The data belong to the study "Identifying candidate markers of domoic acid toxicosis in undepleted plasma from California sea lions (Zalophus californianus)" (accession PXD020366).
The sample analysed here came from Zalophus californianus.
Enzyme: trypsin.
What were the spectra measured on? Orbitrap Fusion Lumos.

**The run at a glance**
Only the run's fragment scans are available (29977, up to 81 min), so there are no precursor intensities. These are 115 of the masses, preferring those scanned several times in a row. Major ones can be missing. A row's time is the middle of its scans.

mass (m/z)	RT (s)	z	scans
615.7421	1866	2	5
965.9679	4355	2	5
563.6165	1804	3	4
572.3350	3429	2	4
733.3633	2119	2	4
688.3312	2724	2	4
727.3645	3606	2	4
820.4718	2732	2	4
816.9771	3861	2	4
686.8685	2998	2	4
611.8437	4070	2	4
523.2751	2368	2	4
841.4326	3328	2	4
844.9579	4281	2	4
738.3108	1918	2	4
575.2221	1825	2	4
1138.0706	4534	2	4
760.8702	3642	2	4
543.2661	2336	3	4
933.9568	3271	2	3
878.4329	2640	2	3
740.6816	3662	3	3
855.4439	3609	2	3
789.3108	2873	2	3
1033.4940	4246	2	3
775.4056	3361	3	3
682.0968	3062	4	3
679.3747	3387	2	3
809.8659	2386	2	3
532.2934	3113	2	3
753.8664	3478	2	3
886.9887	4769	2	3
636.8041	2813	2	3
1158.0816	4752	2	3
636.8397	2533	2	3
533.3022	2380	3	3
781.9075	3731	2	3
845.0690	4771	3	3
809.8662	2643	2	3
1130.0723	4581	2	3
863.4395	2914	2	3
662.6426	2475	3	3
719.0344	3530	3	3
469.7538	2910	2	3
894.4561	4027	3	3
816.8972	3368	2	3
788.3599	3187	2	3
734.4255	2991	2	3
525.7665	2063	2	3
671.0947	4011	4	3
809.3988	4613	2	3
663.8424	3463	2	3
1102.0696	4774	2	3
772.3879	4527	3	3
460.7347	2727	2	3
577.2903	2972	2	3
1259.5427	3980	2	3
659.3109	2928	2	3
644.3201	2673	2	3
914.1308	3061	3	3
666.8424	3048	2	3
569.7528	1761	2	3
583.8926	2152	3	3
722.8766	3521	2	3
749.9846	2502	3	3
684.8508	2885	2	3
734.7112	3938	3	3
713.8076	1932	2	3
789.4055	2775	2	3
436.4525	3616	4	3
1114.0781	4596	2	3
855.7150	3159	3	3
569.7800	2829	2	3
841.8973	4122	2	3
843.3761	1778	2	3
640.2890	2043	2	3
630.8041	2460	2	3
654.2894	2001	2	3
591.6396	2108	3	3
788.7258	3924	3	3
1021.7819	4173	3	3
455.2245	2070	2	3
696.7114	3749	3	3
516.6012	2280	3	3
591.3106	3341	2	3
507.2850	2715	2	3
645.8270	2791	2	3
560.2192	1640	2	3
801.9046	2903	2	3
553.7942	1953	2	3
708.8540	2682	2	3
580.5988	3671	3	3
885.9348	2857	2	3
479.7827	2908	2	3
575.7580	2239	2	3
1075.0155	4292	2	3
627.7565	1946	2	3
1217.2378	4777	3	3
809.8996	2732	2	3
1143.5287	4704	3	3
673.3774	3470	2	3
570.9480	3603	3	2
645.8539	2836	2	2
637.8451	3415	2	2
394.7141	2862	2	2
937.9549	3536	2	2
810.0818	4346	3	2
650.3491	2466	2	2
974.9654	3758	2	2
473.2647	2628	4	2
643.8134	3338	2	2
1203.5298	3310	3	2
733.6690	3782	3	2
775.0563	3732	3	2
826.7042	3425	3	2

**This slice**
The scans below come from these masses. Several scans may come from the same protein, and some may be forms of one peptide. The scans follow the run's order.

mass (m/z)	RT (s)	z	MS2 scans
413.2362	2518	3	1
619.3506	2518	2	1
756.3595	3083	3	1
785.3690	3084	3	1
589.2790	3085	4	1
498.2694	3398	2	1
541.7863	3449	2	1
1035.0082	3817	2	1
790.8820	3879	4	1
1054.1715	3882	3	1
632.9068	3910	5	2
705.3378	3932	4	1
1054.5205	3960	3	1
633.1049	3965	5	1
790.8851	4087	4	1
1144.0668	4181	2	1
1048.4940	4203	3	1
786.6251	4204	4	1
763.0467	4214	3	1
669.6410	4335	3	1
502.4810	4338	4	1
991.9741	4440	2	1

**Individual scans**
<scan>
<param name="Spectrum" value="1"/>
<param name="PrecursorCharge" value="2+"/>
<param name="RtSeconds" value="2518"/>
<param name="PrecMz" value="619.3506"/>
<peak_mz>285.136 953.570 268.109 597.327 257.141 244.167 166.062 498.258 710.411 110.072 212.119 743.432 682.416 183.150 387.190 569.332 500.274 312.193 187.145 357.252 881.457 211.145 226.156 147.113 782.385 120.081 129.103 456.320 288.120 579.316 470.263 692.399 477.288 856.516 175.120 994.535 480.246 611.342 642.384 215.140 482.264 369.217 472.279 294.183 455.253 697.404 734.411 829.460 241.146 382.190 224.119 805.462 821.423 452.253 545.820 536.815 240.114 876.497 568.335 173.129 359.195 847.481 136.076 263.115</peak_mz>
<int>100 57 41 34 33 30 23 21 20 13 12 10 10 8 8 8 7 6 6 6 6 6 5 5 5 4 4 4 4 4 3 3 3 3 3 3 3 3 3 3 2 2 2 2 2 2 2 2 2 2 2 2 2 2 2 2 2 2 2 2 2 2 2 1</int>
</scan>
ID: FHPITGEVLPK [99%]
From: Hemopexin (HPX, A0A6J2C3G1)
Fragment annotation: 110.072 immonium H | 120.081 immonium F | 129.103 y1-H2O | 147.113 y1 | 183.150 int(PI-CO) | 187.145 int(IT-CO) | 211.145 int(PI) | 215.140 int(IT) | 226.156 y2-H2O | 244.167 y2 | 257.141 a2 | 285.136 b2 | 288.120 int(TGE) | 294.183 int(PIT-H2O) | 312.193 int(PIT) | 357.252 y3 | 369.217 int(PITG) | 382.190 b3 | 387.190 int(TGEV) | 456.320 y4 | 477.288 y9²⁺ | 498.258 int(PITGE) | 536.815 y10-H2O²⁺ | 545.820 y10²⁺ | 568.335 y5-NH3 | 597.327 int(PITGEV) | 642.384 y6 | 743.432 y7 | 782.385 b7 | 856.516 y8 | 881.457 b8 | 953.570 y9 | 994.535 b9

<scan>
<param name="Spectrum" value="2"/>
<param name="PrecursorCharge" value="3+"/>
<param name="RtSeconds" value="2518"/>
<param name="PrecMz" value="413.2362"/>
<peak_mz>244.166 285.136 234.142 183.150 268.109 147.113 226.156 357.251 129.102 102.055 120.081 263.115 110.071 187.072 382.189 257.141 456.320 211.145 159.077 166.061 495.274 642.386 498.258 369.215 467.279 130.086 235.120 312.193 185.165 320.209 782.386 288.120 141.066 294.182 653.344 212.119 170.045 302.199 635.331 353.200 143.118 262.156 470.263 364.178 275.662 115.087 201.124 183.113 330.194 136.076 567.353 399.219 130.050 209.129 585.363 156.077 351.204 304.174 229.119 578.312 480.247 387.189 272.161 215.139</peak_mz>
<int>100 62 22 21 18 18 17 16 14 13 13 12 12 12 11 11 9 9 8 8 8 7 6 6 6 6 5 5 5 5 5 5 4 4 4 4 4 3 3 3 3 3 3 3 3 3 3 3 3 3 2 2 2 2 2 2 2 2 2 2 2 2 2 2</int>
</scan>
The same neutral mass as scan 1, in a different charge state and at about the same time. Recurring here: scan 1's b2, b3, b7, y1, y2, y3, y4 and y6.
ID: FHPITGEVLPK [99%]
From: Hemopexin (HPX, A0A6J2C3G1)
Fragment annotation: 102.055 immonium E | 110.071 immonium H | 120.081 immonium F | 129.102 y1-H2O | 130.086 y1-NH3 | 141.066 int(TG-H2O) | 147.113 y1 | 159.077 int(TG) | 183.150 int(PI-CO) | 187.072 int(GE) | 201.124 int(EV-CO) | 211.145 int(PI) | 215.139 int(IT) | 226.156 y2-H2O | 229.119 int(EV) | 235.120 int(HP) | 244.166 y2 | 257.141 a2 | 272.161 int(ITG) | 285.136 b2 | 288.120 int(TGE) | 294.182 int(PIT-H2O) | 312.193 int(PIT) | 357.251 y3 | 364.178 b3-H2O | 369.215 int(PITG) | 382.189 b3 | 387.189 int(TGEV) | 456.320 y4 | 467.279 a4 | 495.274 b4 | 498.258 int(PITGE) | 567.353 y5-H2O | 578.312 b5-H2O | 585.363 y5 | 635.331 b6-H2O | 642.386 y6 | 653.344 b6 | 782.386 b7

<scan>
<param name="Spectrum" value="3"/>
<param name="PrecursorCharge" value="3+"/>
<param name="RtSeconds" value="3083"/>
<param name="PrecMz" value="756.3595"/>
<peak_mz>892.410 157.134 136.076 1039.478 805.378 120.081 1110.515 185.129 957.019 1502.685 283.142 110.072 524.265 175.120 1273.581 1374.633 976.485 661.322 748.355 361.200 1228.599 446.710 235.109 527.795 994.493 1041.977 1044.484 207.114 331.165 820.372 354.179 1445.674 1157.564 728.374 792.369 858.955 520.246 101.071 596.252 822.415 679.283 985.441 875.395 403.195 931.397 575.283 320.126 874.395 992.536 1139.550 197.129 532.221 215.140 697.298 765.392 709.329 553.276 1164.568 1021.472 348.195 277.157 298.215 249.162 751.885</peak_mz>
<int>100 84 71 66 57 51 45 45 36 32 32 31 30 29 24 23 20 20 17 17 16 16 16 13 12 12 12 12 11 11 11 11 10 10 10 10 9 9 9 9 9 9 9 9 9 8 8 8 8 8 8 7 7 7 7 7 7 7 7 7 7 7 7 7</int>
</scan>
ID: ALLTDNHGATYAFSGSHYWR [99%]
From: Hemopexin (HPX, A0A6J2C3G1)
Fragment annotation: 110.072 immonium H | 120.081 immonium F | 136.076 immonium Y | 157.134 a2 | 175.120 y1 | 185.129 b2 | 197.129 int(LT-H2O) | 207.114 int(YA-CO) | 215.140 int(LT) | 235.109 int(YA) | 298.215 b3 | 331.165 y4²⁺ | 361.200 y2 | 403.195 y6²⁺ | 446.710 y7²⁺ | 520.246 y8²⁺ | 524.265 y3 | 661.322 y4 | 748.355 y5 | 765.392 b7 | 805.378 y6 | 820.372 y14²⁺ | 822.415 b8 | 874.395 y7-H2O | 875.395 y7-H2O M+1 | 892.410 y7 | 976.485 b10-H2O | 985.441 y17²⁺ | 994.493 b10 | 1021.472 y8-H2O | 1039.478 y8 | 1041.977 y18²⁺ | 1110.515 y9 | 1139.550 b11-H2O | 1157.564 b11 | 1228.599 b12 | 1273.581 y10 | 1374.633 y11 | 1445.674 y12 | 1502.685 y13

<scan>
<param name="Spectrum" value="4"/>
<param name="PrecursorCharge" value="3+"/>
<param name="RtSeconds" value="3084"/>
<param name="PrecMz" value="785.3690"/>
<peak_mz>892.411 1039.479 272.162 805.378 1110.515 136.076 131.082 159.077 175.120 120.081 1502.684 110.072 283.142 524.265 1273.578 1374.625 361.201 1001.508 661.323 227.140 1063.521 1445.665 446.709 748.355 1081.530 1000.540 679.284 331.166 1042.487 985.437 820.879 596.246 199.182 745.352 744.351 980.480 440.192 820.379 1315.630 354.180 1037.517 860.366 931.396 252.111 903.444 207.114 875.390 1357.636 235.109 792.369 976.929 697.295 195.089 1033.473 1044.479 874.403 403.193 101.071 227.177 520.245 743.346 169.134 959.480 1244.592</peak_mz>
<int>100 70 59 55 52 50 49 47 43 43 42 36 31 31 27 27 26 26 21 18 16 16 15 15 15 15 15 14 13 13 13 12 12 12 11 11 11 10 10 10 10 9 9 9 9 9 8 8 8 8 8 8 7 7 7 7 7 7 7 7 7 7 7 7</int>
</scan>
Relative to scan 3, the neutral mass is about 87.03 Da heavier. Shared peaks include that scan's y8²⁺, y9, y10, y11, y12, y13, y14²⁺ and y17²⁺. Shifted by that mass: scan 3's b2 to 272.162 (b3 here), b10 to 1081.530 (b11 here), b11 to 1244.592 (b12 here), b12 to 1315.630 (b13 here).
ID: SALLTDNHGATYAFSGSHYWR [99%]
From: Hemopexin (HPX, A0A6J2C3G1)
Fragment annotation: 110.072 immonium H | 120.081 immonium F | 131.082 a2 | 136.076 immonium Y | 159.077 b2 | 175.120 y1 | 195.089 int(HG) | 199.182 int(LL-CO) | 207.114 int(YA-CO) | 227.177 int(LL) | 235.109 int(YA) | 252.111 int(NH) | 272.162 b3 | 331.166 y4²⁺ | 361.201 y2 | 403.193 y6²⁺ | 446.709 y7²⁺ | 520.245 y8²⁺ | 524.265 y3 | 661.323 y4 | 748.355 y5 | 805.378 y6 | 820.379 y14²⁺ | 820.879 y14²⁺ M+1 | 874.403 y7-H2O | 875.390 y7-NH3 | 892.411 y7 | 976.929 y17-NH3²⁺ | 980.480 b10 | 985.437 y17²⁺ | 1033.473 y18-NH3²⁺ | 1039.479 y8 | 1063.521 b11-H2O | 1081.530 b11 | 1110.515 y9 | 1244.592 b12 | 1273.578 y10 | 1315.630 b13 | 1374.625 y11 | 1445.665 y12 | 1502.684 y13

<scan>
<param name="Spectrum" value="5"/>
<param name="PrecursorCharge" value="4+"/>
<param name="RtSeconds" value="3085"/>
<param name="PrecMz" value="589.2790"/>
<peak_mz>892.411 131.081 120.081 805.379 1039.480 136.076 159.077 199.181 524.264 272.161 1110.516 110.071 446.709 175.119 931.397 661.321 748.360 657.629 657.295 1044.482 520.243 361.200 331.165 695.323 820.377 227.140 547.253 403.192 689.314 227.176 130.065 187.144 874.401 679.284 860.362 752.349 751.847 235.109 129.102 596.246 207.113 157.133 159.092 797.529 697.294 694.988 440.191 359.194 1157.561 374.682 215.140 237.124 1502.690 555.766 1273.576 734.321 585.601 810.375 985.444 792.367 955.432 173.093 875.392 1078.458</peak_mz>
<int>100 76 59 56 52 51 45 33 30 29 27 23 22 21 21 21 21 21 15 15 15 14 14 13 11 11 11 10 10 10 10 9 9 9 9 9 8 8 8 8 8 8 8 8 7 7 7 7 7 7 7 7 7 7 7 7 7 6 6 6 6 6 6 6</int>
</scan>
Same neutral mass as scan 4, in a different charge state and at about the same time. The peaks in common include scan 4's y7²⁺, y8, y8²⁺, y9, y10, y13, y14²⁺ and y17²⁺.
ID: SALLTDNHGATYAFSGSHYWR [99%]
From: Hemopexin (HPX, A0A6J2C3G1)
Fragment annotation: 110.071 immonium H | 120.081 immonium F | 131.081 a2 | 136.076 immonium Y | 159.077 b2 | 159.092 immonium W | 173.093 int(AT) | 175.119 y1 | 187.144 int(LT-CO) | 199.181 int(LL-CO) | 207.113 int(YA-CO) | 215.140 int(LT) | 227.176 int(LL) | 235.109 int(YA) | 272.161 b3 | 331.165 y4²⁺ | 361.200 y2 | 374.682 y5²⁺ | 403.192 y6²⁺ | 446.709 y7²⁺ | 520.243 y8²⁺ | 524.264 y3 | 547.253 y14³⁺ | 555.766 y9²⁺ | 657.295 y17³⁺ | 657.629 y17³⁺ M+1 | 661.321 y4 | 694.988 y18³⁺ | 695.323 y18³⁺ M+1 | 748.360 y5 | 751.847 y13²⁺ | 752.349 y13²⁺ M+1 | 805.379 y6 | 820.377 y14²⁺ | 874.401 y7-H2O | 875.392 y7-NH3 | 892.411 y7 | 985.444 y17²⁺ | 1039.480 y8 | 1110.516 y9 | 1273.576 y10 | 1502.690 y13

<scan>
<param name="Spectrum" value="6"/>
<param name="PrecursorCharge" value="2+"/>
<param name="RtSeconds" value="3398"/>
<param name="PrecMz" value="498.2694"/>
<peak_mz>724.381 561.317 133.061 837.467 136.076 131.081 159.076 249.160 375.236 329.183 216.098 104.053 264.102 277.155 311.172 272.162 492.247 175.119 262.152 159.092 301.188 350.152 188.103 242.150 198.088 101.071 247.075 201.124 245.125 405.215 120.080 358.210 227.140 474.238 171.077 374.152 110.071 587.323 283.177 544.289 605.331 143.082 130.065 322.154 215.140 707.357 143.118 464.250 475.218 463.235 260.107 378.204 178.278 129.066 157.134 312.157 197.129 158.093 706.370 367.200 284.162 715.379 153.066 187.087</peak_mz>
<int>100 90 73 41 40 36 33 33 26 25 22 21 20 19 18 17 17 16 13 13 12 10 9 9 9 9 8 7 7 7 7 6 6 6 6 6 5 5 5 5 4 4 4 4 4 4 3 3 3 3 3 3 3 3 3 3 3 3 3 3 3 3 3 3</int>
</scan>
ID: SALYWLSR [99%]
From: Hemopexin (HPX, A0A6J2C3G1)
Fragment annotation: 131.081 a2 | 136.076 immonium Y | 158.093 y1-NH3 | 159.076 b2 | 159.092 immonium W | 175.119 y1 | 201.124 int(LS) | 245.125 y2-NH3 | 249.160 int(LY-CO) | 262.152 y2 | 272.162 b3 | 277.155 int(LY) | 322.154 int(YW-CO) | 350.152 int(YW) | 358.210 y3-NH3 | 375.236 y3 | 463.235 int(LYW) | 544.289 y4-NH3 | 561.317 y4 | 706.370 y5-H2O | 707.357 y5-NH3 | 724.381 y5 | 837.467 y6

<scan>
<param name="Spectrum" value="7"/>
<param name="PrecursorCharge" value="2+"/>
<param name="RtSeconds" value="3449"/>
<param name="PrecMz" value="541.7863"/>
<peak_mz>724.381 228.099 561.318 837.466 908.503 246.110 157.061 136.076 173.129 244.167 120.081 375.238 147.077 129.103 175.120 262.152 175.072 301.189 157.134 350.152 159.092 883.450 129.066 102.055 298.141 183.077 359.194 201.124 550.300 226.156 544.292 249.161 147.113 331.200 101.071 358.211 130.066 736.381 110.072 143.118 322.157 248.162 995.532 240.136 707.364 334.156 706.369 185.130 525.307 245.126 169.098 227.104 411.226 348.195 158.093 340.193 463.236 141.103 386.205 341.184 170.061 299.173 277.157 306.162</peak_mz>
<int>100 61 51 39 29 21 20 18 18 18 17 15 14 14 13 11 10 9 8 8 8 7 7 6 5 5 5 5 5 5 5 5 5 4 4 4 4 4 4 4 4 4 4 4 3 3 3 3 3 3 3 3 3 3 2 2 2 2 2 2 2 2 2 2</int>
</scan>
Compared with scan 6, the neutral mass is about 87.03 Da heavier. The peaks in common include that scan's y1, y2, y3, y4, y5 and y6. Shifted by that mass: scan 6's b2 to 246.110 (b3 here), b3 to 359.194 (b4 here).
ID: SSALYWLSR [99%]
From: Hemopexin (HPX, A0A6J2C3G1)
Fragment annotation: 136.076 immonium Y | 147.077 a2 | 157.061 b2-H2O | 157.134 int(AL-CO) | 158.093 y1-NH3 | 159.092 immonium W | 173.129 int(LS-CO) | 175.072 b2 | 175.120 y1 | 185.130 int(AL) | 201.124 int(LS) | 228.099 b3-H2O | 245.126 y2-NH3 | 246.110 b3 | 249.161 int(LY-CO) | 262.152 y2 | 277.157 int(LY) | 322.157 int(YW-CO) | 331.200 a4 | 341.184 b4-H2O | 348.195 int(ALY) | 350.152 int(YW) | 358.211 y3-NH3 | 359.194 b4 | 375.238 y3 | 463.236 int(LYW) | 544.292 y4-NH3 | 561.318 y4 | 706.369 y5-H2O | 724.381 y5 | 837.466 y6 | 908.503 y7 | 995.532 y8

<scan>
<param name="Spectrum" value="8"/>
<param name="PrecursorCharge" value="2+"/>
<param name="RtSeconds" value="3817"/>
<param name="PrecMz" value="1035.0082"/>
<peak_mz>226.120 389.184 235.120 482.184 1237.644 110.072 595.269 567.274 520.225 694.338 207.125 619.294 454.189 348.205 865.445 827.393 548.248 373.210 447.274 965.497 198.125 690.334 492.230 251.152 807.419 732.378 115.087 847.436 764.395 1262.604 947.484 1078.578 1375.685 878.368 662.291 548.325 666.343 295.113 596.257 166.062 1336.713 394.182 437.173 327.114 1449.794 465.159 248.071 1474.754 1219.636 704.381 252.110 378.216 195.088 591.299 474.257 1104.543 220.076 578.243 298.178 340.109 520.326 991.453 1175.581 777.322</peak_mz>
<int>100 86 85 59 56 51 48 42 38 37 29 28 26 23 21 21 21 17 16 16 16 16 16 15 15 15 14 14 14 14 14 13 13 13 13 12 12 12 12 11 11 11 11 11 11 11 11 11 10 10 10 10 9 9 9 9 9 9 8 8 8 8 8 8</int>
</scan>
ID: C[Carbamidomethyl]SPHLVLSALLTDNHGATY [98%]
From: Hemopexin (HPX, A0A6J2C3G1)
Fragment annotation: 110.072 immonium H | 220.076 a2 | 248.071 b2 | 327.114 b3-H2O | 348.205 int(PHL) | 447.274 int(PHLV) | 454.189 a4 | 482.184 b4 | 548.248 y5 | 567.274 a5 | 595.269 b5 | 662.291 y6 | 666.343 a6 | 694.338 b6 | 704.381 b13²⁺ | 777.322 y7 | 807.419 b7 | 878.368 y8 | 947.484 b9-H2O | 965.497 b9 | 991.453 y9 | 1078.578 b10 | 1104.543 y10 | 1175.581 y11 | 1262.604 y12 | 1375.685 y13 | 1474.754 y14

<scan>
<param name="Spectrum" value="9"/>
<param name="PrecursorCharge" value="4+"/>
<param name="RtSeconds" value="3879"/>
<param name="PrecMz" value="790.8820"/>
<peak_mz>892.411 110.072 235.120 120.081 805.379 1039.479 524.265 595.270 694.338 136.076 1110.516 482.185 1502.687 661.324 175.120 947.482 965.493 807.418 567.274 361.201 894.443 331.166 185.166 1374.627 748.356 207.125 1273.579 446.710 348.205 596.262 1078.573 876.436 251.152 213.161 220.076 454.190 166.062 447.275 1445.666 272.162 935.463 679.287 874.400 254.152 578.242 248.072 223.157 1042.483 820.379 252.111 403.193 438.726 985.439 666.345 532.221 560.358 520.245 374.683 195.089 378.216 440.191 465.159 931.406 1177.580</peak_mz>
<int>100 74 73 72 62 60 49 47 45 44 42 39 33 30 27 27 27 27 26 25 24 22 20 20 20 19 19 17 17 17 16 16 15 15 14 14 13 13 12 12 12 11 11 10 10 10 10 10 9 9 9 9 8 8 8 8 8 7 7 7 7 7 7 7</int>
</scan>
Against scan 5, the neutral mass is about 806.41 Da heavier. Recurring here: scan 5's y7²⁺, y8, y8²⁺, y9, y10, y13, y14²⁺ and y17²⁺. Shifted by that mass: that scan's b2 to 965.493 (b9 here), b3 to 1078.573 (b10 here).
ID: C[Carbamidomethyl]SPHLVLSALLTDNHGATYAFSGSHYWR [99%]
From: Hemopexin (HPX, A0A6J2C3G1)
Fragment annotation: 110.072 immonium H | 120.081 immonium F | 136.076 immonium Y | 175.120 y1 | 185.166 int(LV-CO) | 195.089 int(HG) | 207.125 int(PH-CO) | 213.161 int(LV) | 220.076 a2 | 223.157 int(HL-CO) | 235.120 int(PH) | 248.072 b2 | 251.152 int(HL) | 252.111 int(NH) | 254.152 int(LSA-H2O) | 272.162 int(LSA) | 331.166 y4²⁺ | 348.205 int(PHL) | 361.201 y2 | 374.683 y5²⁺ | 403.193 y6²⁺ | 438.726 b8-H2O²⁺ | 446.710 y7²⁺ | 447.275 int(PHLV) | 454.190 a4 | 482.185 b4 | 520.245 y8²⁺ | 524.265 y3 | 560.358 int(PHLVL) | 567.274 a5 | 595.270 b5 | 661.324 y4 | 666.345 a6 | 694.338 b6 | 748.356 y5 | 805.379 y6 | 807.418 b7 | 820.379 y14²⁺ | 874.400 y7-H2O | 892.411 y7 | 947.482 b9-H2O | 965.493 b9 | 985.439 y17²⁺ | 1039.479 y8 | 1078.573 b10 | 1110.516 y9 | 1273.579 y10 | 1374.627 y11 | 1445.666 y12 | 1502.687 y13

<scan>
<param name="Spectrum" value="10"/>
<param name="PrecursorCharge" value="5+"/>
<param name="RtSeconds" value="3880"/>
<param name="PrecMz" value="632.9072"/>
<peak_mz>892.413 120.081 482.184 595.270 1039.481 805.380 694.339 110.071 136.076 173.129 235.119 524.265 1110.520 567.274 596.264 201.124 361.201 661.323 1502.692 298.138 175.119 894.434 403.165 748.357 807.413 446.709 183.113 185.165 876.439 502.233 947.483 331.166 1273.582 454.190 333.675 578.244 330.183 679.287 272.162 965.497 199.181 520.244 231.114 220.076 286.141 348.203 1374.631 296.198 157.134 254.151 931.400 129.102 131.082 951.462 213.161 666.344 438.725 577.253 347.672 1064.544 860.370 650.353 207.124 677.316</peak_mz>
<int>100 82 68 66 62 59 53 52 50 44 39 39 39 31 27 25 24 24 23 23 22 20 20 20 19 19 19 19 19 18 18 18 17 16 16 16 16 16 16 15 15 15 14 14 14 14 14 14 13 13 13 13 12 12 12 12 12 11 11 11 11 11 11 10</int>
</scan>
The same neutral mass as scan 9, at another charge and at about the same time. Shared peaks include scan 9's y7, y7²⁺, y8, y8²⁺, y9, y10, y11 and y13.
ID: C[Carbamidomethyl]SPHLVLSALLTDNHGATYAFSGSHYWR [99%]
From: Hemopexin (HPX, A0A6J2C3G1)
Fragment annotation: 110.071 immonium H | 120.081 immonium F | 136.076 immonium Y | 173.129 int(LS-CO) | 175.119 y1 | 183.113 int(LS-H2O) | 185.165 int(LV-CO) | 201.124 int(LS) | 207.124 int(PH-CO) | 213.161 int(LV) | 220.076 a2 | 235.119 int(PH) | 254.151 int(LSA-H2O) | 272.162 int(LSA) | 298.138 b5²⁺ | 331.166 y4²⁺ | 347.672 b6²⁺ | 348.203 int(PHL) | 361.201 y2 | 438.725 b8-H2O²⁺ | 446.709 y7²⁺ | 454.190 a4 | 482.184 b4 | 520.244 y8²⁺ | 524.265 y3 | 567.274 a5 | 577.253 b5-H2O | 595.270 b5 | 661.323 y4 | 666.344 a6 | 694.339 b6 | 748.357 y5 | 805.380 y6 | 876.439 b8-H2O | 892.413 y7 | 947.483 b9-H2O | 965.497 b9 | 1039.481 y8 | 1110.520 y9 | 1273.582 y10 | 1374.631 y11 | 1502.692 y13

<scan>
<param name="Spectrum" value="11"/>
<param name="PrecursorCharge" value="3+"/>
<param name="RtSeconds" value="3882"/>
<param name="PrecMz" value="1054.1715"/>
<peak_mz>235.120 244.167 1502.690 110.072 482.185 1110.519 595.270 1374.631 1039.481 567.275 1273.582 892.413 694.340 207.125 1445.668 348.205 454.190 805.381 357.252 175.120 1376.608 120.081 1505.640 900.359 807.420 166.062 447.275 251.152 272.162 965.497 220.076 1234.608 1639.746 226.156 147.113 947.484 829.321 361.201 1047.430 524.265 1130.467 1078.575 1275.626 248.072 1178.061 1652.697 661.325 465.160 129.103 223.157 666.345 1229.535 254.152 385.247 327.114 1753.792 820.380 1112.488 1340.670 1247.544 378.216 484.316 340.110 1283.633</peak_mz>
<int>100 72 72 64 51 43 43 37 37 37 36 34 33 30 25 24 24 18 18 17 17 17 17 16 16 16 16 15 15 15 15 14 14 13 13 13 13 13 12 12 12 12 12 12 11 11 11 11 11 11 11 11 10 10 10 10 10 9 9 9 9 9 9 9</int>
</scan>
The same neutral mass as scan 9, in a different charge state and at about the same time. Shared peaks include scan 9's y7, y8, y9, y10, y11, y12, y13 and y14²⁺.
ID: C[Carbamidomethyl]SPHLVLSALLTDNHGATYAFSGSHYWR [99%]
From: Hemopexin (HPX, A0A6J2C3G1)
Fragment annotation: 110.072 immonium H | 120.081 immonium F | 175.120 y1 | 207.125 int(PH-CO) | 220.076 a2 | 223.157 int(HL-CO) | 235.120 int(PH) | 248.072 b2 | 251.152 int(HL) | 254.152 int(LSA-H2O) | 272.162 int(LSA) | 327.114 b3-H2O | 348.205 int(PHL) | 361.201 y2 | 385.247 int(LSAL) | 447.275 int(PHLV) | 454.190 a4 | 482.185 b4 | 524.265 y3 | 567.275 a5 | 595.270 b5 | 661.325 y4 | 666.345 a6 | 694.340 b6 | 805.381 y6 | 807.420 b7 | 820.380 y14²⁺ | 892.413 y7 | 947.484 b9-H2O | 965.497 b9 | 1039.481 y8 | 1078.575 b10 | 1110.519 y9 | 1273.582 y10 | 1283.633 y23²⁺ | 1374.631 y11 | 1445.668 y12 | 1502.690 y13 | 1639.746 y14 | 1753.792 y15

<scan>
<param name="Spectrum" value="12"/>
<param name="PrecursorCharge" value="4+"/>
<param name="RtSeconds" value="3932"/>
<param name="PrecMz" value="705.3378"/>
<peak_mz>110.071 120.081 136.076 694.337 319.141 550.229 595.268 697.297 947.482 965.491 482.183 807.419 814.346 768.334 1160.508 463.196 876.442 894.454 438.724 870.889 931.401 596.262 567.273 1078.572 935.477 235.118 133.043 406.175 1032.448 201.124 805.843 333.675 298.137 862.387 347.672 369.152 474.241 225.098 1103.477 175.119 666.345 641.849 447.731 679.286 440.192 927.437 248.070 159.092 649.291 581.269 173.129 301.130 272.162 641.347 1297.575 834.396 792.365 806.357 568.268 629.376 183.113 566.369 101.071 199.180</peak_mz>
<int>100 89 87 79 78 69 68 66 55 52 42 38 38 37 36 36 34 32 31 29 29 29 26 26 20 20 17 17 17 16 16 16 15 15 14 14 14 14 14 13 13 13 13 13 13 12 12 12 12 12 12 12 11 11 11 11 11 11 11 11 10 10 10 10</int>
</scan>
Compared with scan 11, the neutral mass is about 342.17 Da lighter. Recurring here: that scan's b2, b4, b5, b6, b7, b9 and b10. Moved by the same mass: scan 11's y8 to 697.297 (y6 here), y9 to 768.334 (y7 here), y10 to 931.401 (y8 here), y11 to 1032.448 (y9 here), y12 to 1103.477 (y10 here).
ID: C[Carbamidomethyl]SPHLVLSALLTDNHGATYAFSGSHY [99%]
From: Hemopexin (HPX, A0A6J2C3G1)
Fragment annotation: 110.071 immonium H | 120.081 immonium F | 133.043 a1 | 136.076 immonium Y | 173.129 int(LS-CO) | 183.113 int(LS-H2O) | 201.124 int(LS) | 225.098 int(SH) | 235.118 int(PH) | 248.070 b2 | 272.162 int(LSA) | 298.137 b5²⁺ | 301.130 y2-H2O | 319.141 y2 | 347.672 b6²⁺ | 369.152 int(SGSH) | 406.175 y3 | 438.724 b8-H2O²⁺ | 447.731 b8²⁺ | 463.196 y4 | 474.241 b9-H2O²⁺ | 482.183 b4 | 550.229 y5 | 567.273 a5 | 595.268 b5 | 649.291 y12²⁺ | 666.345 a6 | 679.286 y6-H2O | 694.337 b6 | 697.297 y6 | 768.334 y7 | 807.419 b7 | 814.346 y15²⁺ | 870.889 y16²⁺ | 876.442 b8-H2O | 894.454 b8 | 927.437 y17²⁺ | 931.401 y8 | 935.477 b18-H2O²⁺ | 947.482 b9-H2O | 965.491 b9 | 1032.448 y9 | 1078.572 b10 | 1103.477 y10 | 1160.508 y11 | 1297.575 y12

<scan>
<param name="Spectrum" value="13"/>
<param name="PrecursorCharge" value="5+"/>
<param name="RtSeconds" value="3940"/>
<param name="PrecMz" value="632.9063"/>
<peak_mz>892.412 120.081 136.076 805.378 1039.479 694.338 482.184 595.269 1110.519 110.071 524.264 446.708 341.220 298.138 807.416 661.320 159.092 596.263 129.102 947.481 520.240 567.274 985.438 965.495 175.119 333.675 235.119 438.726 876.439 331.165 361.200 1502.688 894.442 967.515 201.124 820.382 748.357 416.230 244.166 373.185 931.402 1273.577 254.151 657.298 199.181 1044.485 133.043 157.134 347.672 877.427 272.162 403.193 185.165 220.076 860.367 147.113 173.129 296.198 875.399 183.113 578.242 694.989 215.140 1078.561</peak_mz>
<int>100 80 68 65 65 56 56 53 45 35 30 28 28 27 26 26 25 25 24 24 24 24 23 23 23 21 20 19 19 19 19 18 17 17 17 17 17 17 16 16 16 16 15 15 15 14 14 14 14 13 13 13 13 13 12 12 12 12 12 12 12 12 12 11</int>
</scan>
The same neutral mass as scan 11, at another charge. The peaks in common include that scan's y4, y6, y7, y8, y9, y10, y13 and y14²⁺.
ID: C[Carbamidomethyl]SPHLVLSALLTDNHGATYAFSGSHYWR [99%]
From: Hemopexin (HPX, A0A6J2C3G1)
Fragment annotation: 110.071 immonium H | 120.081 immonium F | 133.043 a1 | 136.076 immonium Y | 159.092 immonium W | 173.129 int(LS-CO) | 175.119 y1 | 183.113 int(LS-H2O) | 201.124 int(LS) | 215.140 int(LT) | 220.076 a2 | 235.119 int(PH) | 254.151 int(LSA-H2O) | 272.162 int(LSA) | 298.138 b5²⁺ | 331.165 y4²⁺ | 347.672 b6²⁺ | 361.200 y2 | 403.193 y6²⁺ | 438.726 b8-H2O²⁺ | 446.708 y7²⁺ | 482.184 b4 | 520.240 y8²⁺ | 524.264 y3 | 567.274 a5 | 595.269 b5 | 657.298 y17³⁺ | 661.320 y4 | 694.338 b6 | 694.989 y18³⁺ | 748.357 y5 | 805.378 y6 | 807.416 b7 | 820.382 y14²⁺ | 876.439 b8-H2O | 892.412 y7 | 947.481 b9-H2O | 965.495 b9 | 985.438 y17²⁺ | 1039.479 y8 | 1110.519 y9 | 1273.577 y10 | 1502.688 y13

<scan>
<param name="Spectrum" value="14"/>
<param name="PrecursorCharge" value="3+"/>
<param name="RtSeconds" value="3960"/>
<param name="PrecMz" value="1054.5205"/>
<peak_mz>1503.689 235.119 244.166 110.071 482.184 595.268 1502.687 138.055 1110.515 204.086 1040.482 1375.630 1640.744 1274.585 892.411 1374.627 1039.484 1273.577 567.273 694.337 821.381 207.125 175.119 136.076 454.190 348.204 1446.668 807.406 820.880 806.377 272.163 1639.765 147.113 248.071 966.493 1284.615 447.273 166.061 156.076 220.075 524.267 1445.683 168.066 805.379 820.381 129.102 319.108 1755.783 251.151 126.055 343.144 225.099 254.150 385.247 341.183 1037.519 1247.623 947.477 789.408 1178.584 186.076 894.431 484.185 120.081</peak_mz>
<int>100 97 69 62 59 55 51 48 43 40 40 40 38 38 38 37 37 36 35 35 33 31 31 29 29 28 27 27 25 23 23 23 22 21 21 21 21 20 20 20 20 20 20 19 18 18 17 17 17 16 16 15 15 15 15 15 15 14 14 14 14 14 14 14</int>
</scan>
ID: C[Carbamidomethyl]SPHLVLSALLTDNHGATYAFSGSHYWR via the M+1 peak [80%]; C[Carbamidomethyl]SPHLVLSALLTDN[Deamidated]HGATYAFSGSHYWR [10%]
Deamidation and a 13C precursor both add about 1 Da.
From: Hemopexin (HPX, A0A6J2C3G1)
Fragment annotation (first sequence): 110.071 immonium H | 120.081 immonium F | 136.076 immonium Y | 175.119 y1 | 220.075 a2 | 248.071 b2 | 254.150 int(LSA-H2O) | 272.163 int(LSA) | 348.204 int(PHL) | 385.247 int(LSAL) | 447.273 int(PHLV) | 454.190 a4 | 482.184 b4 | 524.267 y3 | 567.273 a5 | 595.268 b5 | 694.337 b6 | 789.408 b7-H2O | 805.379 y6 | 806.377 y6 M+1 | 820.381 y14²⁺ | 820.880 y14²⁺ M+1 | 821.381 y14²⁺ M+2 | 892.411 y7 | 947.477 b9-H2O | 1039.484 y8 | 1040.482 y8 M+1 | 1110.515 y9 | 1178.584 b22²⁺ | 1273.577 y10 | 1274.585 y10 M+1 | 1374.627 y11 | 1375.630 y11 M+1 | 1445.683 y12 | 1502.687 y13 | 1503.689 y13 M+1 | 1639.765 y14

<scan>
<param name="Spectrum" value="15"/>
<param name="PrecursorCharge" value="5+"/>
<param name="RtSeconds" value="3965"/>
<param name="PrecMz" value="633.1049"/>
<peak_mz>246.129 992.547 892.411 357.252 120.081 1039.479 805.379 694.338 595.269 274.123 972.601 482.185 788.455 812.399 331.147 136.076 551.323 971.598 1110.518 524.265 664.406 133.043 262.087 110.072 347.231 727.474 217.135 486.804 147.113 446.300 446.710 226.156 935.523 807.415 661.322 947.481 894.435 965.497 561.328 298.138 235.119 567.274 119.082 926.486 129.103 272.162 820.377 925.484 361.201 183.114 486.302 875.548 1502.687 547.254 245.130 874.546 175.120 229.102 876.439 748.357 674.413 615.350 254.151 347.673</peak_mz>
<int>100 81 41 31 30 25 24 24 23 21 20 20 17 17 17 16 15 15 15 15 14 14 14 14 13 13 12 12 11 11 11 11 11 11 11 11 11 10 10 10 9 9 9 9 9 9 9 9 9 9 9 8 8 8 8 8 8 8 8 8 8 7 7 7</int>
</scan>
Against scan 10, this peptide measures about 0.99 Da heavier. Shared peaks include that scan's y4, y5, y6, y7, y7²⁺, y8, y9 and y13.
ID: C[Carbamidomethyl]SPHLVLSALLTDN[Deamidated]HGATYAFSGSHYWR [75%]; C[Carbamidomethyl]SPHLVLSALLTDNHGATYAFSGSHYWR via the M+1 peak [15%]
Deamidation and a 13C precursor both add about 1 Da.
From: Hemopexin (HPX, A0A6J2C3G1)
Fragment annotation (first sequence): 110.072 immonium H | 120.081 immonium F | 133.043 a1 | 136.076 immonium Y | 175.120 y1 | 254.151 int(LSA-H2O) | 272.162 int(LSA) | 298.138 b5²⁺ | 347.673 b6²⁺ | 361.201 y2 | 446.710 y7²⁺ | 482.185 b4 | 524.265 y3 | 547.254 y14³⁺ | 567.274 a5 | 595.269 b5 | 661.322 y4 | 694.338 b6 | 748.357 y5 | 805.379 y6 | 807.415 b7 | 820.377 y14²⁺ | 876.439 b8-H2O | 892.411 y7 | 947.481 b9-H2O | 965.497 b9 | 1039.479 y8 | 1110.518 y9 | 1502.687 y13

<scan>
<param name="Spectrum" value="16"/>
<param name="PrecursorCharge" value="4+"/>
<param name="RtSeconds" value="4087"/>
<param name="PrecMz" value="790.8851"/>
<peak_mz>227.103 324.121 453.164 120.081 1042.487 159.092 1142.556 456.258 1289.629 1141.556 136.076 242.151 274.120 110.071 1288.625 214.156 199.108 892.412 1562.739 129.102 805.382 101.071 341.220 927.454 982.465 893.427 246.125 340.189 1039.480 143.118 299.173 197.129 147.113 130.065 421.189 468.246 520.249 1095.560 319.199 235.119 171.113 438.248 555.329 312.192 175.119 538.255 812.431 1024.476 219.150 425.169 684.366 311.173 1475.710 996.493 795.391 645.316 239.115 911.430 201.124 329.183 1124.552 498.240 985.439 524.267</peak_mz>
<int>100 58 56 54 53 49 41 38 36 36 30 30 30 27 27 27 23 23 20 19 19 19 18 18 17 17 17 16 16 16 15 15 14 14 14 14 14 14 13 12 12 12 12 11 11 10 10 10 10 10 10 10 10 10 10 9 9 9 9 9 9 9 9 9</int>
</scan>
Same neutral mass as scan 10, at another charge, but 3 min later. Shared peaks include that scan's y1, y3, y6, y7, y8 and y8²⁺.
ID: C[Carbamidomethyl]SPHLVLSALLTDNHGATYAFSGSHYWR [60%]
From: Hemopexin (HPX, A0A6J2C3G1), if the peptide is right
Fragment annotation: 110.071 immonium H | 120.081 immonium F | 136.076 immonium Y | 159.092 immonium W | 175.119 y1 | 520.249 y8²⁺ | 524.267 y3 | 805.382 y6 | 892.412 y7 | 985.439 y17²⁺ | 1039.480 y8

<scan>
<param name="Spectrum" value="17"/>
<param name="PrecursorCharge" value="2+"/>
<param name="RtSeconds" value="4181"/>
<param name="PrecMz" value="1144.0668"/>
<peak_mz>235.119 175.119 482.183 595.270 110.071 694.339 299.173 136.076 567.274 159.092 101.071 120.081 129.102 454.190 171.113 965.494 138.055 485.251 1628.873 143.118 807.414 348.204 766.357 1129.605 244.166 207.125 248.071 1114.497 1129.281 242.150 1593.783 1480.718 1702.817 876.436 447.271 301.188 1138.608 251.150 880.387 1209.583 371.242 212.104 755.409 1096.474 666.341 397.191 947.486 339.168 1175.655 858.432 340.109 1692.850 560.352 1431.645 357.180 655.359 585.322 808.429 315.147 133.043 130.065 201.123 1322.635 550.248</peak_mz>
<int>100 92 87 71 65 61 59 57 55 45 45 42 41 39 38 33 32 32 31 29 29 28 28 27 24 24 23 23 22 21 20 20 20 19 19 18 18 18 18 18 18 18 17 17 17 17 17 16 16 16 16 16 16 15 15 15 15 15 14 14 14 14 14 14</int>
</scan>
Relative to scan 8, the neutral mass is about 218.12 Da heavier. Shared peaks include scan 8's b2, b4, b5, b6, b7 and b9. Shifted by that mass: scan 8's y5 to 766.357 (y7 here), y8 to 1096.474 (y10 here), y10 to 1322.635 (y12 here), y12 to 1480.718 (y14 here), y13 to 1593.783 (y15 here).
ID: C[Carbamidomethyl]SPHLVLSALLTDNHGATYAF [99%]
From: Hemopexin (HPX, A0A6J2C3G1)
Fragment annotation: 110.071 immonium H | 120.081 immonium F | 133.043 a1 | 136.076 immonium Y | 248.071 b2 | 348.204 int(PHL) | 447.271 int(PHLV) | 454.190 a4 | 482.183 b4 | 567.274 a5 | 595.270 b5 | 666.341 a6 | 694.339 b6 | 766.357 y7 | 807.414 b7 | 858.432 b16²⁺ | 876.436 b8-H2O | 880.387 y8 | 947.486 b9-H2O | 965.494 b9 | 1096.474 y10 | 1322.635 y12 | 1480.718 y14 | 1593.783 y15 | 1692.850 y16

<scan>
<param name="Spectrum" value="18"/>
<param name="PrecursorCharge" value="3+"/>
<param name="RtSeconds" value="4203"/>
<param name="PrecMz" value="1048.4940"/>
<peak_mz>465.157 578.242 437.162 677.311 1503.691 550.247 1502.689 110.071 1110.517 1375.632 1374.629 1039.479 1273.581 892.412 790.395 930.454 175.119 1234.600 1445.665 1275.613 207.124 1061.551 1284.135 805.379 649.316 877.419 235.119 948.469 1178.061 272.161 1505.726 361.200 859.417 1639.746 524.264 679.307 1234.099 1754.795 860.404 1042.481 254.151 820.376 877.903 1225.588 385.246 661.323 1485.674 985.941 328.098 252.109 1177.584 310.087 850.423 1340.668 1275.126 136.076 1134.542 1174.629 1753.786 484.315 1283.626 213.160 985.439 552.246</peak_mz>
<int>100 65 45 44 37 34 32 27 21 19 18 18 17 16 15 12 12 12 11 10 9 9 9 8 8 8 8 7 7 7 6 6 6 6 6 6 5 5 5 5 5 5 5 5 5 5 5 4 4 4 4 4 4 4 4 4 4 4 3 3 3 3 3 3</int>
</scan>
Against scan 11, this peptide measures about 17.03 Da lighter. The peaks in common include scan 11's y10, y11, y12, y13, y14, y14²⁺, y15 and y23²⁺. Moved by the same mass: that scan's b4 to 465.157, b5 to 578.242, b6 to 677.311, b7 to 790.395, b9 to 948.469.
ID: C[Pyro-carbamidomethyl]SPHLVLSALLTDNHGATYAFSGSHYWR [70%]
From: Hemopexin (HPX, A0A6J2C3G1), if the peptide is right
Fragment annotation: 110.071 immonium H | 136.076 immonium Y | 175.119 y1 | 207.124 int(PH-CO) | 213.160 int(LV) | 235.119 int(PH) | 252.109 int(NH) | 254.151 int(LSA-H2O) | 272.161 int(LSA) | 310.087 b3-H2O | 328.098 b3 | 361.200 y2 | 385.246 int(LSAL) | 437.162 a4 | 465.157 b4 | 524.264 y3 | 550.247 a5 | 578.242 b5 | 649.316 a6 | 661.323 y4 | 677.311 b6 | 679.307 y11-NH3²⁺ | 790.395 b7 | 805.379 y6 | 820.376 y14²⁺ | 859.417 b8-H2O | 892.412 y7 | 930.454 b9-H2O | 948.469 b9 | 985.439 y17²⁺ | 985.941 y17²⁺ M+1 | 1039.479 y8 | 1061.551 b10 | 1110.517 y9 | 1174.629 b11 | 1225.588 y22-NH3²⁺ | 1234.099 y22²⁺ | 1234.600 y22²⁺ M+1 | 1273.581 y10 | 1275.126 y23-NH3²⁺ | 1283.626 y23²⁺ | 1284.135 y23²⁺ M+1 | 1374.629 y11 | 1375.632 y11 M+1 | 1445.665 y12 | 1485.674 y13-NH3 | 1502.689 y13 | 1503.691 y13 M+1 | 1639.746 y14 | 1753.786 y15 | 1754.795 y15 M+1

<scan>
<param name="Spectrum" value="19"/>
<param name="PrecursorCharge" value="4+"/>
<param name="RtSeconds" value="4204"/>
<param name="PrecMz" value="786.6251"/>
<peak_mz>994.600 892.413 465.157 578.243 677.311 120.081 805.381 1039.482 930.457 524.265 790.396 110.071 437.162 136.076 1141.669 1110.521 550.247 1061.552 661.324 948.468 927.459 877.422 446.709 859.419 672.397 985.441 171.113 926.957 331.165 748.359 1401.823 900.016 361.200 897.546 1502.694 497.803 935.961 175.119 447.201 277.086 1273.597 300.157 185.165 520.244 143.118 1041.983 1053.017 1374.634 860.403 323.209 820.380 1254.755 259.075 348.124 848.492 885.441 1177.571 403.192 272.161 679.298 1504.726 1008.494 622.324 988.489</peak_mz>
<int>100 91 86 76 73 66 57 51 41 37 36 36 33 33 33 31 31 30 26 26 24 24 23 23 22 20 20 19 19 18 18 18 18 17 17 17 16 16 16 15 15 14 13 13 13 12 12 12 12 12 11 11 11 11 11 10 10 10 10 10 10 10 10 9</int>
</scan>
Against scan 11, this peptide measures about 17.02 Da lighter. Shared peaks include scan 11's y6, y7, y8, y9, y10, y11, y13 and y14²⁺. Shifted by that mass: scan 11's b4 to 465.157, b5 to 578.243, b6 to 677.311, b7 to 790.396, b9 to 948.468.
ID: C[Pyro-carbamidomethyl]SPHLVLSALLTDNHGATYAFSGSHYWR [70%]
From: Hemopexin (HPX, A0A6J2C3G1), if the peptide is right
Fragment annotation: 110.071 immonium H | 120.081 immonium F | 136.076 immonium Y | 175.119 y1 | 272.161 int(LSA) | 331.165 y4²⁺ | 361.200 y2 | 403.192 y6²⁺ | 437.162 a4 | 446.709 y7²⁺ | 465.157 b4 | 520.244 y8²⁺ | 524.265 y3 | 550.247 a5 | 578.243 b5 | 661.324 y4 | 677.311 b6 | 679.298 y11-NH3²⁺ | 748.359 y5 | 790.396 b7 | 805.381 y6 | 820.380 y14²⁺ | 859.419 b8-H2O | 877.422 b8 | 885.441 b17²⁺ | 892.413 y7 | 926.957 b18-H2O²⁺ | 927.459 b18-NH3²⁺ | 930.457 b9-H2O | 935.961 b18²⁺ | 948.468 b9 | 985.441 y17²⁺ | 1008.494 b19-H2O²⁺ | 1039.482 y8 | 1041.983 y18²⁺ | 1053.017 b20²⁺ | 1061.552 b10 | 1110.521 y9 | 1177.571 y21²⁺ | 1273.597 y10 | 1374.634 y11 | 1502.694 y13

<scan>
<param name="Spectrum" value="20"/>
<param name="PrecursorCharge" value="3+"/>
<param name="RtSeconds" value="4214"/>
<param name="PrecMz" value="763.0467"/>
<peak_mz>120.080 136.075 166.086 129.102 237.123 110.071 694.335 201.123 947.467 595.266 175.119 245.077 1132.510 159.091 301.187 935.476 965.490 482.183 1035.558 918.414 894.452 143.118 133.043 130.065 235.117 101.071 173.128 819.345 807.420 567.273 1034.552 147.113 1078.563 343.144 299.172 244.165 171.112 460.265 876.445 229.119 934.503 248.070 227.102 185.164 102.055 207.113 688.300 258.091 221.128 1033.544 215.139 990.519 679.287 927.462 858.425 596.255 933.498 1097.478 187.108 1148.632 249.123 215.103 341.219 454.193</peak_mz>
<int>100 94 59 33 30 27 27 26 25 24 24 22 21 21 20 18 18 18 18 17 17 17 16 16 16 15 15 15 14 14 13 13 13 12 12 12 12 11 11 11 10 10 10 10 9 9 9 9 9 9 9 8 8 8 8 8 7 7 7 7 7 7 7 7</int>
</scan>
The same neutral mass as scan 17, in a different charge state. The peaks in common include scan 17's b2, b4, b5, b6, b7, b9 and b16²⁺.
ID: C[Carbamidomethyl]SPHLVLSALLTDNHGATYAF [99%]
From: Hemopexin (HPX, A0A6J2C3G1)
Fragment annotation: 110.071 immonium H | 120.080 immonium F | 133.043 a1 | 136.075 immonium Y | 166.086 y1 | 173.128 int(LS-CO) | 201.123 int(LS) | 215.139 int(LT) | 237.123 y2 | 248.070 b2 | 482.183 b4 | 567.273 a5 | 595.266 b5 | 694.335 b6 | 807.420 b7 | 858.425 b16²⁺ | 876.445 b8-H2O | 894.452 b8 | 935.476 b18-H2O²⁺ | 965.490 b9 | 1078.563 b10

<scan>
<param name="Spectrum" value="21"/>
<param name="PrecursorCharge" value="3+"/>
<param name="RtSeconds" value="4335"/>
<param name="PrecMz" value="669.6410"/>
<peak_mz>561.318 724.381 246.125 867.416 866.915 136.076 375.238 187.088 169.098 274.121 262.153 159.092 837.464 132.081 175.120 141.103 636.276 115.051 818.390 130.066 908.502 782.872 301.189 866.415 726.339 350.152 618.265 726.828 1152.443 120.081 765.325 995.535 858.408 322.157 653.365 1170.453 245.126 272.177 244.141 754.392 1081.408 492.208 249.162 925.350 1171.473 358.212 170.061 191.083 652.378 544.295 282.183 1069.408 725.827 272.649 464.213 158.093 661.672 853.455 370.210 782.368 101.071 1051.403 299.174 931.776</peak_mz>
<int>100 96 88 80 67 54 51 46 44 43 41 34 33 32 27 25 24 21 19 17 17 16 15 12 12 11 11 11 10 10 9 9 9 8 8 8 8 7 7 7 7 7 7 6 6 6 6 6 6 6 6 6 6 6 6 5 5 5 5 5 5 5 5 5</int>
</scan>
Compared with scan 7, the neutral mass is about 924.34 Da heavier. The peaks in common include that scan's y1, y2, y3, y4, y5, y6, y7 and y8. Shifted by that mass: that scan's b3 to 1170.453 (b11 here).
ID: SWPAIGEC[Carbamidomethyl]SSALYWLSR with an aluminium ion in place of three protons (+23.958 Da); the site is not settled [90%]
From: Hemopexin (HPX, A0A6J2C3G1)
Fragment annotation: 136.076 immonium Y | 141.103 int(PA-CO) | 158.093 y1-NH3 | 159.092 immonium W | 169.098 int(PA) | 175.120 y1 | 244.141 y2-H2O | 245.126 y2-NH3 | 246.125 a2 | 262.153 y2 | 272.649 y4-NH3²⁺ | 274.121 b2 | 282.183 int(PAI) | 322.157 int(YW-CO) | 350.152 int(YW) | 358.212 y3-NH3 | 375.238 y3 | 492.208 int(PAIGE[Cation:Al]) | 544.295 y4-NH3 | 561.318 y4 | 724.381 y5 | 765.325 b7 | 837.464 y6 | 908.502 y7 | 925.350 b8 | 995.535 y8 | 1081.408 b10-H2O | 1152.443 b11-H2O | 1170.453 b11

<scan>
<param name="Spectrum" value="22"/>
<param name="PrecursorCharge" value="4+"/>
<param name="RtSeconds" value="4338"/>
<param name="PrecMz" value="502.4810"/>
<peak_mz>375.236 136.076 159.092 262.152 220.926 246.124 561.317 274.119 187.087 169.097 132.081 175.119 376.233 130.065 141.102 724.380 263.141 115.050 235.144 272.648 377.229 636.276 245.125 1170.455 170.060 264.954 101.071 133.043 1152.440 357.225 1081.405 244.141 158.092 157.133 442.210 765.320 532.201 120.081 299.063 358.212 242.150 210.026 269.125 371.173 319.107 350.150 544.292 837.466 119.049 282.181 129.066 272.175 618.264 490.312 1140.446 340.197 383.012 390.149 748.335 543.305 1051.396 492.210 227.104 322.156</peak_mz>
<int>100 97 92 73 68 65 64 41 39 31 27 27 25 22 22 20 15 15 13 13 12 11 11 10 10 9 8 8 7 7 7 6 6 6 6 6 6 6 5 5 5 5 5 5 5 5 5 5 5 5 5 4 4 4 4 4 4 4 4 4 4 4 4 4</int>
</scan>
The same neutral mass as scan 21, in a different charge state and at about the same time. Recurring here: that scan's b7, b11, y1, y2, y3, y4, y5 and y6.
ID: SWPAIGEC[Carbamidomethyl]SSALYWLSR plus an aluminium ion in place of three protons (+23.958 Da), site not determined [90%]
From: Hemopexin (HPX, A0A6J2C3G1)
Fragment annotation: 133.043 immonium C(cam) | 136.076 immonium Y | 141.102 int(PA-CO) | 158.092 y1-NH3 | 159.092 immonium W | 169.097 int(PA) | 175.119 y1 | 242.150 int(AIG) | 244.141 y2-H2O | 245.125 y2-NH3 | 246.124 a2 | 262.152 y2 | 272.648 y4-NH3²⁺ | 274.119 b2 | 282.181 int(PAI) | 322.156 int(YW-CO) | 350.150 int(YW) | 357.225 y3-H2O | 358.212 y3-NH3 | 371.173 b3 | 375.236 y3 | 442.210 b4 | 543.305 y4-H2O | 544.292 y4-NH3 | 561.317 y4 | 724.380 y5 | 765.320 b7 | 837.466 y6 | 1081.405 b10-H2O | 1152.440 b11-H2O | 1170.455 b11

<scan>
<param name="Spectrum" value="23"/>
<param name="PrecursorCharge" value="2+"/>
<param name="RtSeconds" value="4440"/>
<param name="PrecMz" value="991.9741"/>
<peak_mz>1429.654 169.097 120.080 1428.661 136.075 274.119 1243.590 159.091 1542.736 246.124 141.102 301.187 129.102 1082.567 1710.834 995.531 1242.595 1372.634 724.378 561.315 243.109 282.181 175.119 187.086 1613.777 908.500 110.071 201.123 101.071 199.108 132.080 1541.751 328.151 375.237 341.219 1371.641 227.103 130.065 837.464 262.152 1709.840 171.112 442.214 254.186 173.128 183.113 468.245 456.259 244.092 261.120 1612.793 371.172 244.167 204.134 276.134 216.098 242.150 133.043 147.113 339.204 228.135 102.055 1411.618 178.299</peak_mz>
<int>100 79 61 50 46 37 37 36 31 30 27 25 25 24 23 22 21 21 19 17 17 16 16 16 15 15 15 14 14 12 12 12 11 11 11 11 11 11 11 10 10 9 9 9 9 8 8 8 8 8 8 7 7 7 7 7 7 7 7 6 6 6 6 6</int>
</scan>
Against scan 22, this peptide measures about 23.96 Da lighter. The peaks in common include scan 22's b3, b4, y1, y2, y3, y4, y5 and y6.
ID: SWPAIGEC[Carbamidomethyl]SSALYWLSR [99%]
From: Hemopexin (HPX, A0A6J2C3G1)
Fragment annotation: 102.055 immonium E | 133.043 immonium C(cam) | 136.075 immonium Y | 159.091 immonium W | 175.119 y1 | 242.150 int(AIG) | 246.124 a2 | 262.152 y2 | 274.119 b2 | 282.181 int(PAI) | 339.204 int(PAIG) | 371.172 b3 | 375.237 y3 | 442.214 b4 | 468.245 int(PAIGE) | 561.315 y4 | 724.378 y5 | 837.464 y6 | 908.500 y7 | 995.531 y8 | 1082.567 y9 | 1242.595 y10 | 1371.641 y11 | 1428.661 y12 | 1541.751 y13 | 1612.793 y14 | 1709.840 y15

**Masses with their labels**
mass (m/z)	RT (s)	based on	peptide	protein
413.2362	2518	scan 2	FHPITGEVLPK	HPX
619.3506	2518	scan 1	FHPITGEVLPK	HPX
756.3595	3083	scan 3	ALLTDNHGATYAFSGSHYWR	HPX
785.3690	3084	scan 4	SALLTDNHGATYAFSGSHYWR	HPX
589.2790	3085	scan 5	SALLTDNHGATYAFSGSHYWR	HPX
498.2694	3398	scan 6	SALYWLSR	HPX
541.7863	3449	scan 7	SSALYWLSR	HPX
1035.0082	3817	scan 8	C[Carbamidomethyl]SPHLVLSALLTDNHGATY	HPX
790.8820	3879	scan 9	C[Carbamidomethyl]SPHLVLSALLTDNHGATYAFSGSHYWR	HPX
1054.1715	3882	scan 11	C[Carbamidomethyl]SPHLVLSALLTDNHGATYAFSGSHYWR	HPX
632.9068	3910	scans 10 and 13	C[Carbamidomethyl]SPHLVLSALLTDNHGATYAFSGSHYWR	HPX
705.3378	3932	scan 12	C[Carbamidomethyl]SPHLVLSALLTDNHGATYAFSGSHY	HPX
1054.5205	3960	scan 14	C[Carbamidomethyl]SPHLVLSALLTDNHGATYAFSGSHYWR via the M+1 peak (uncertain)	HPX
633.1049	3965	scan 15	C[Carbamidomethyl]SPHLVLSALLTDN[Deamidated]HGATYAFSGSHYWR (uncertain)	HPX
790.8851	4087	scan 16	C[Carbamidomethyl]SPHLVLSALLTDNHGATYAFSGSHYWR (uncertain)	HPX, if the peptide is right
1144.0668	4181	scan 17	C[Carbamidomethyl]SPHLVLSALLTDNHGATYAF	HPX
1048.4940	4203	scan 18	C[Pyro-carbamidomethyl]SPHLVLSALLTDNHGATYAFSGSHYWR (uncertain)	HPX, if the peptide is right
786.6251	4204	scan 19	C[Pyro-carbamidomethyl]SPHLVLSALLTDNHGATYAFSGSHYWR (uncertain)	HPX, if the peptide is right
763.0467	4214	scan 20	C[Carbamidomethyl]SPHLVLSALLTDNHGATYAF	HPX
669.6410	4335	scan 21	SWPAIGEC[Carbamidomethyl]SSALYWLSR with an aluminium ion in place of three protons (+23.958 Da) (unlocalised)	HPX
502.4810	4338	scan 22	SWPAIGEC[Carbamidomethyl]SSALYWLSR with an aluminium ion in place of three protons (+23.958 Da); the site is not settled	HPX
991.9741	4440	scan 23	SWPAIGEC[Carbamidomethyl]SSALYWLSR	HPX

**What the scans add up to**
- Scans 1, 2, 3, 4, 5, 6, 7, 8, 9, 10, 11, 12, 13, 14, 15, 17, 20, 21, 22 and 23: 10 peptides of Hemopexin (HPX, A0A6J2C3G1). These scans cover residues 182-198, 210-220 and 258-285 of its 463 residues. Scans 16, 18 and 19 may belong here too.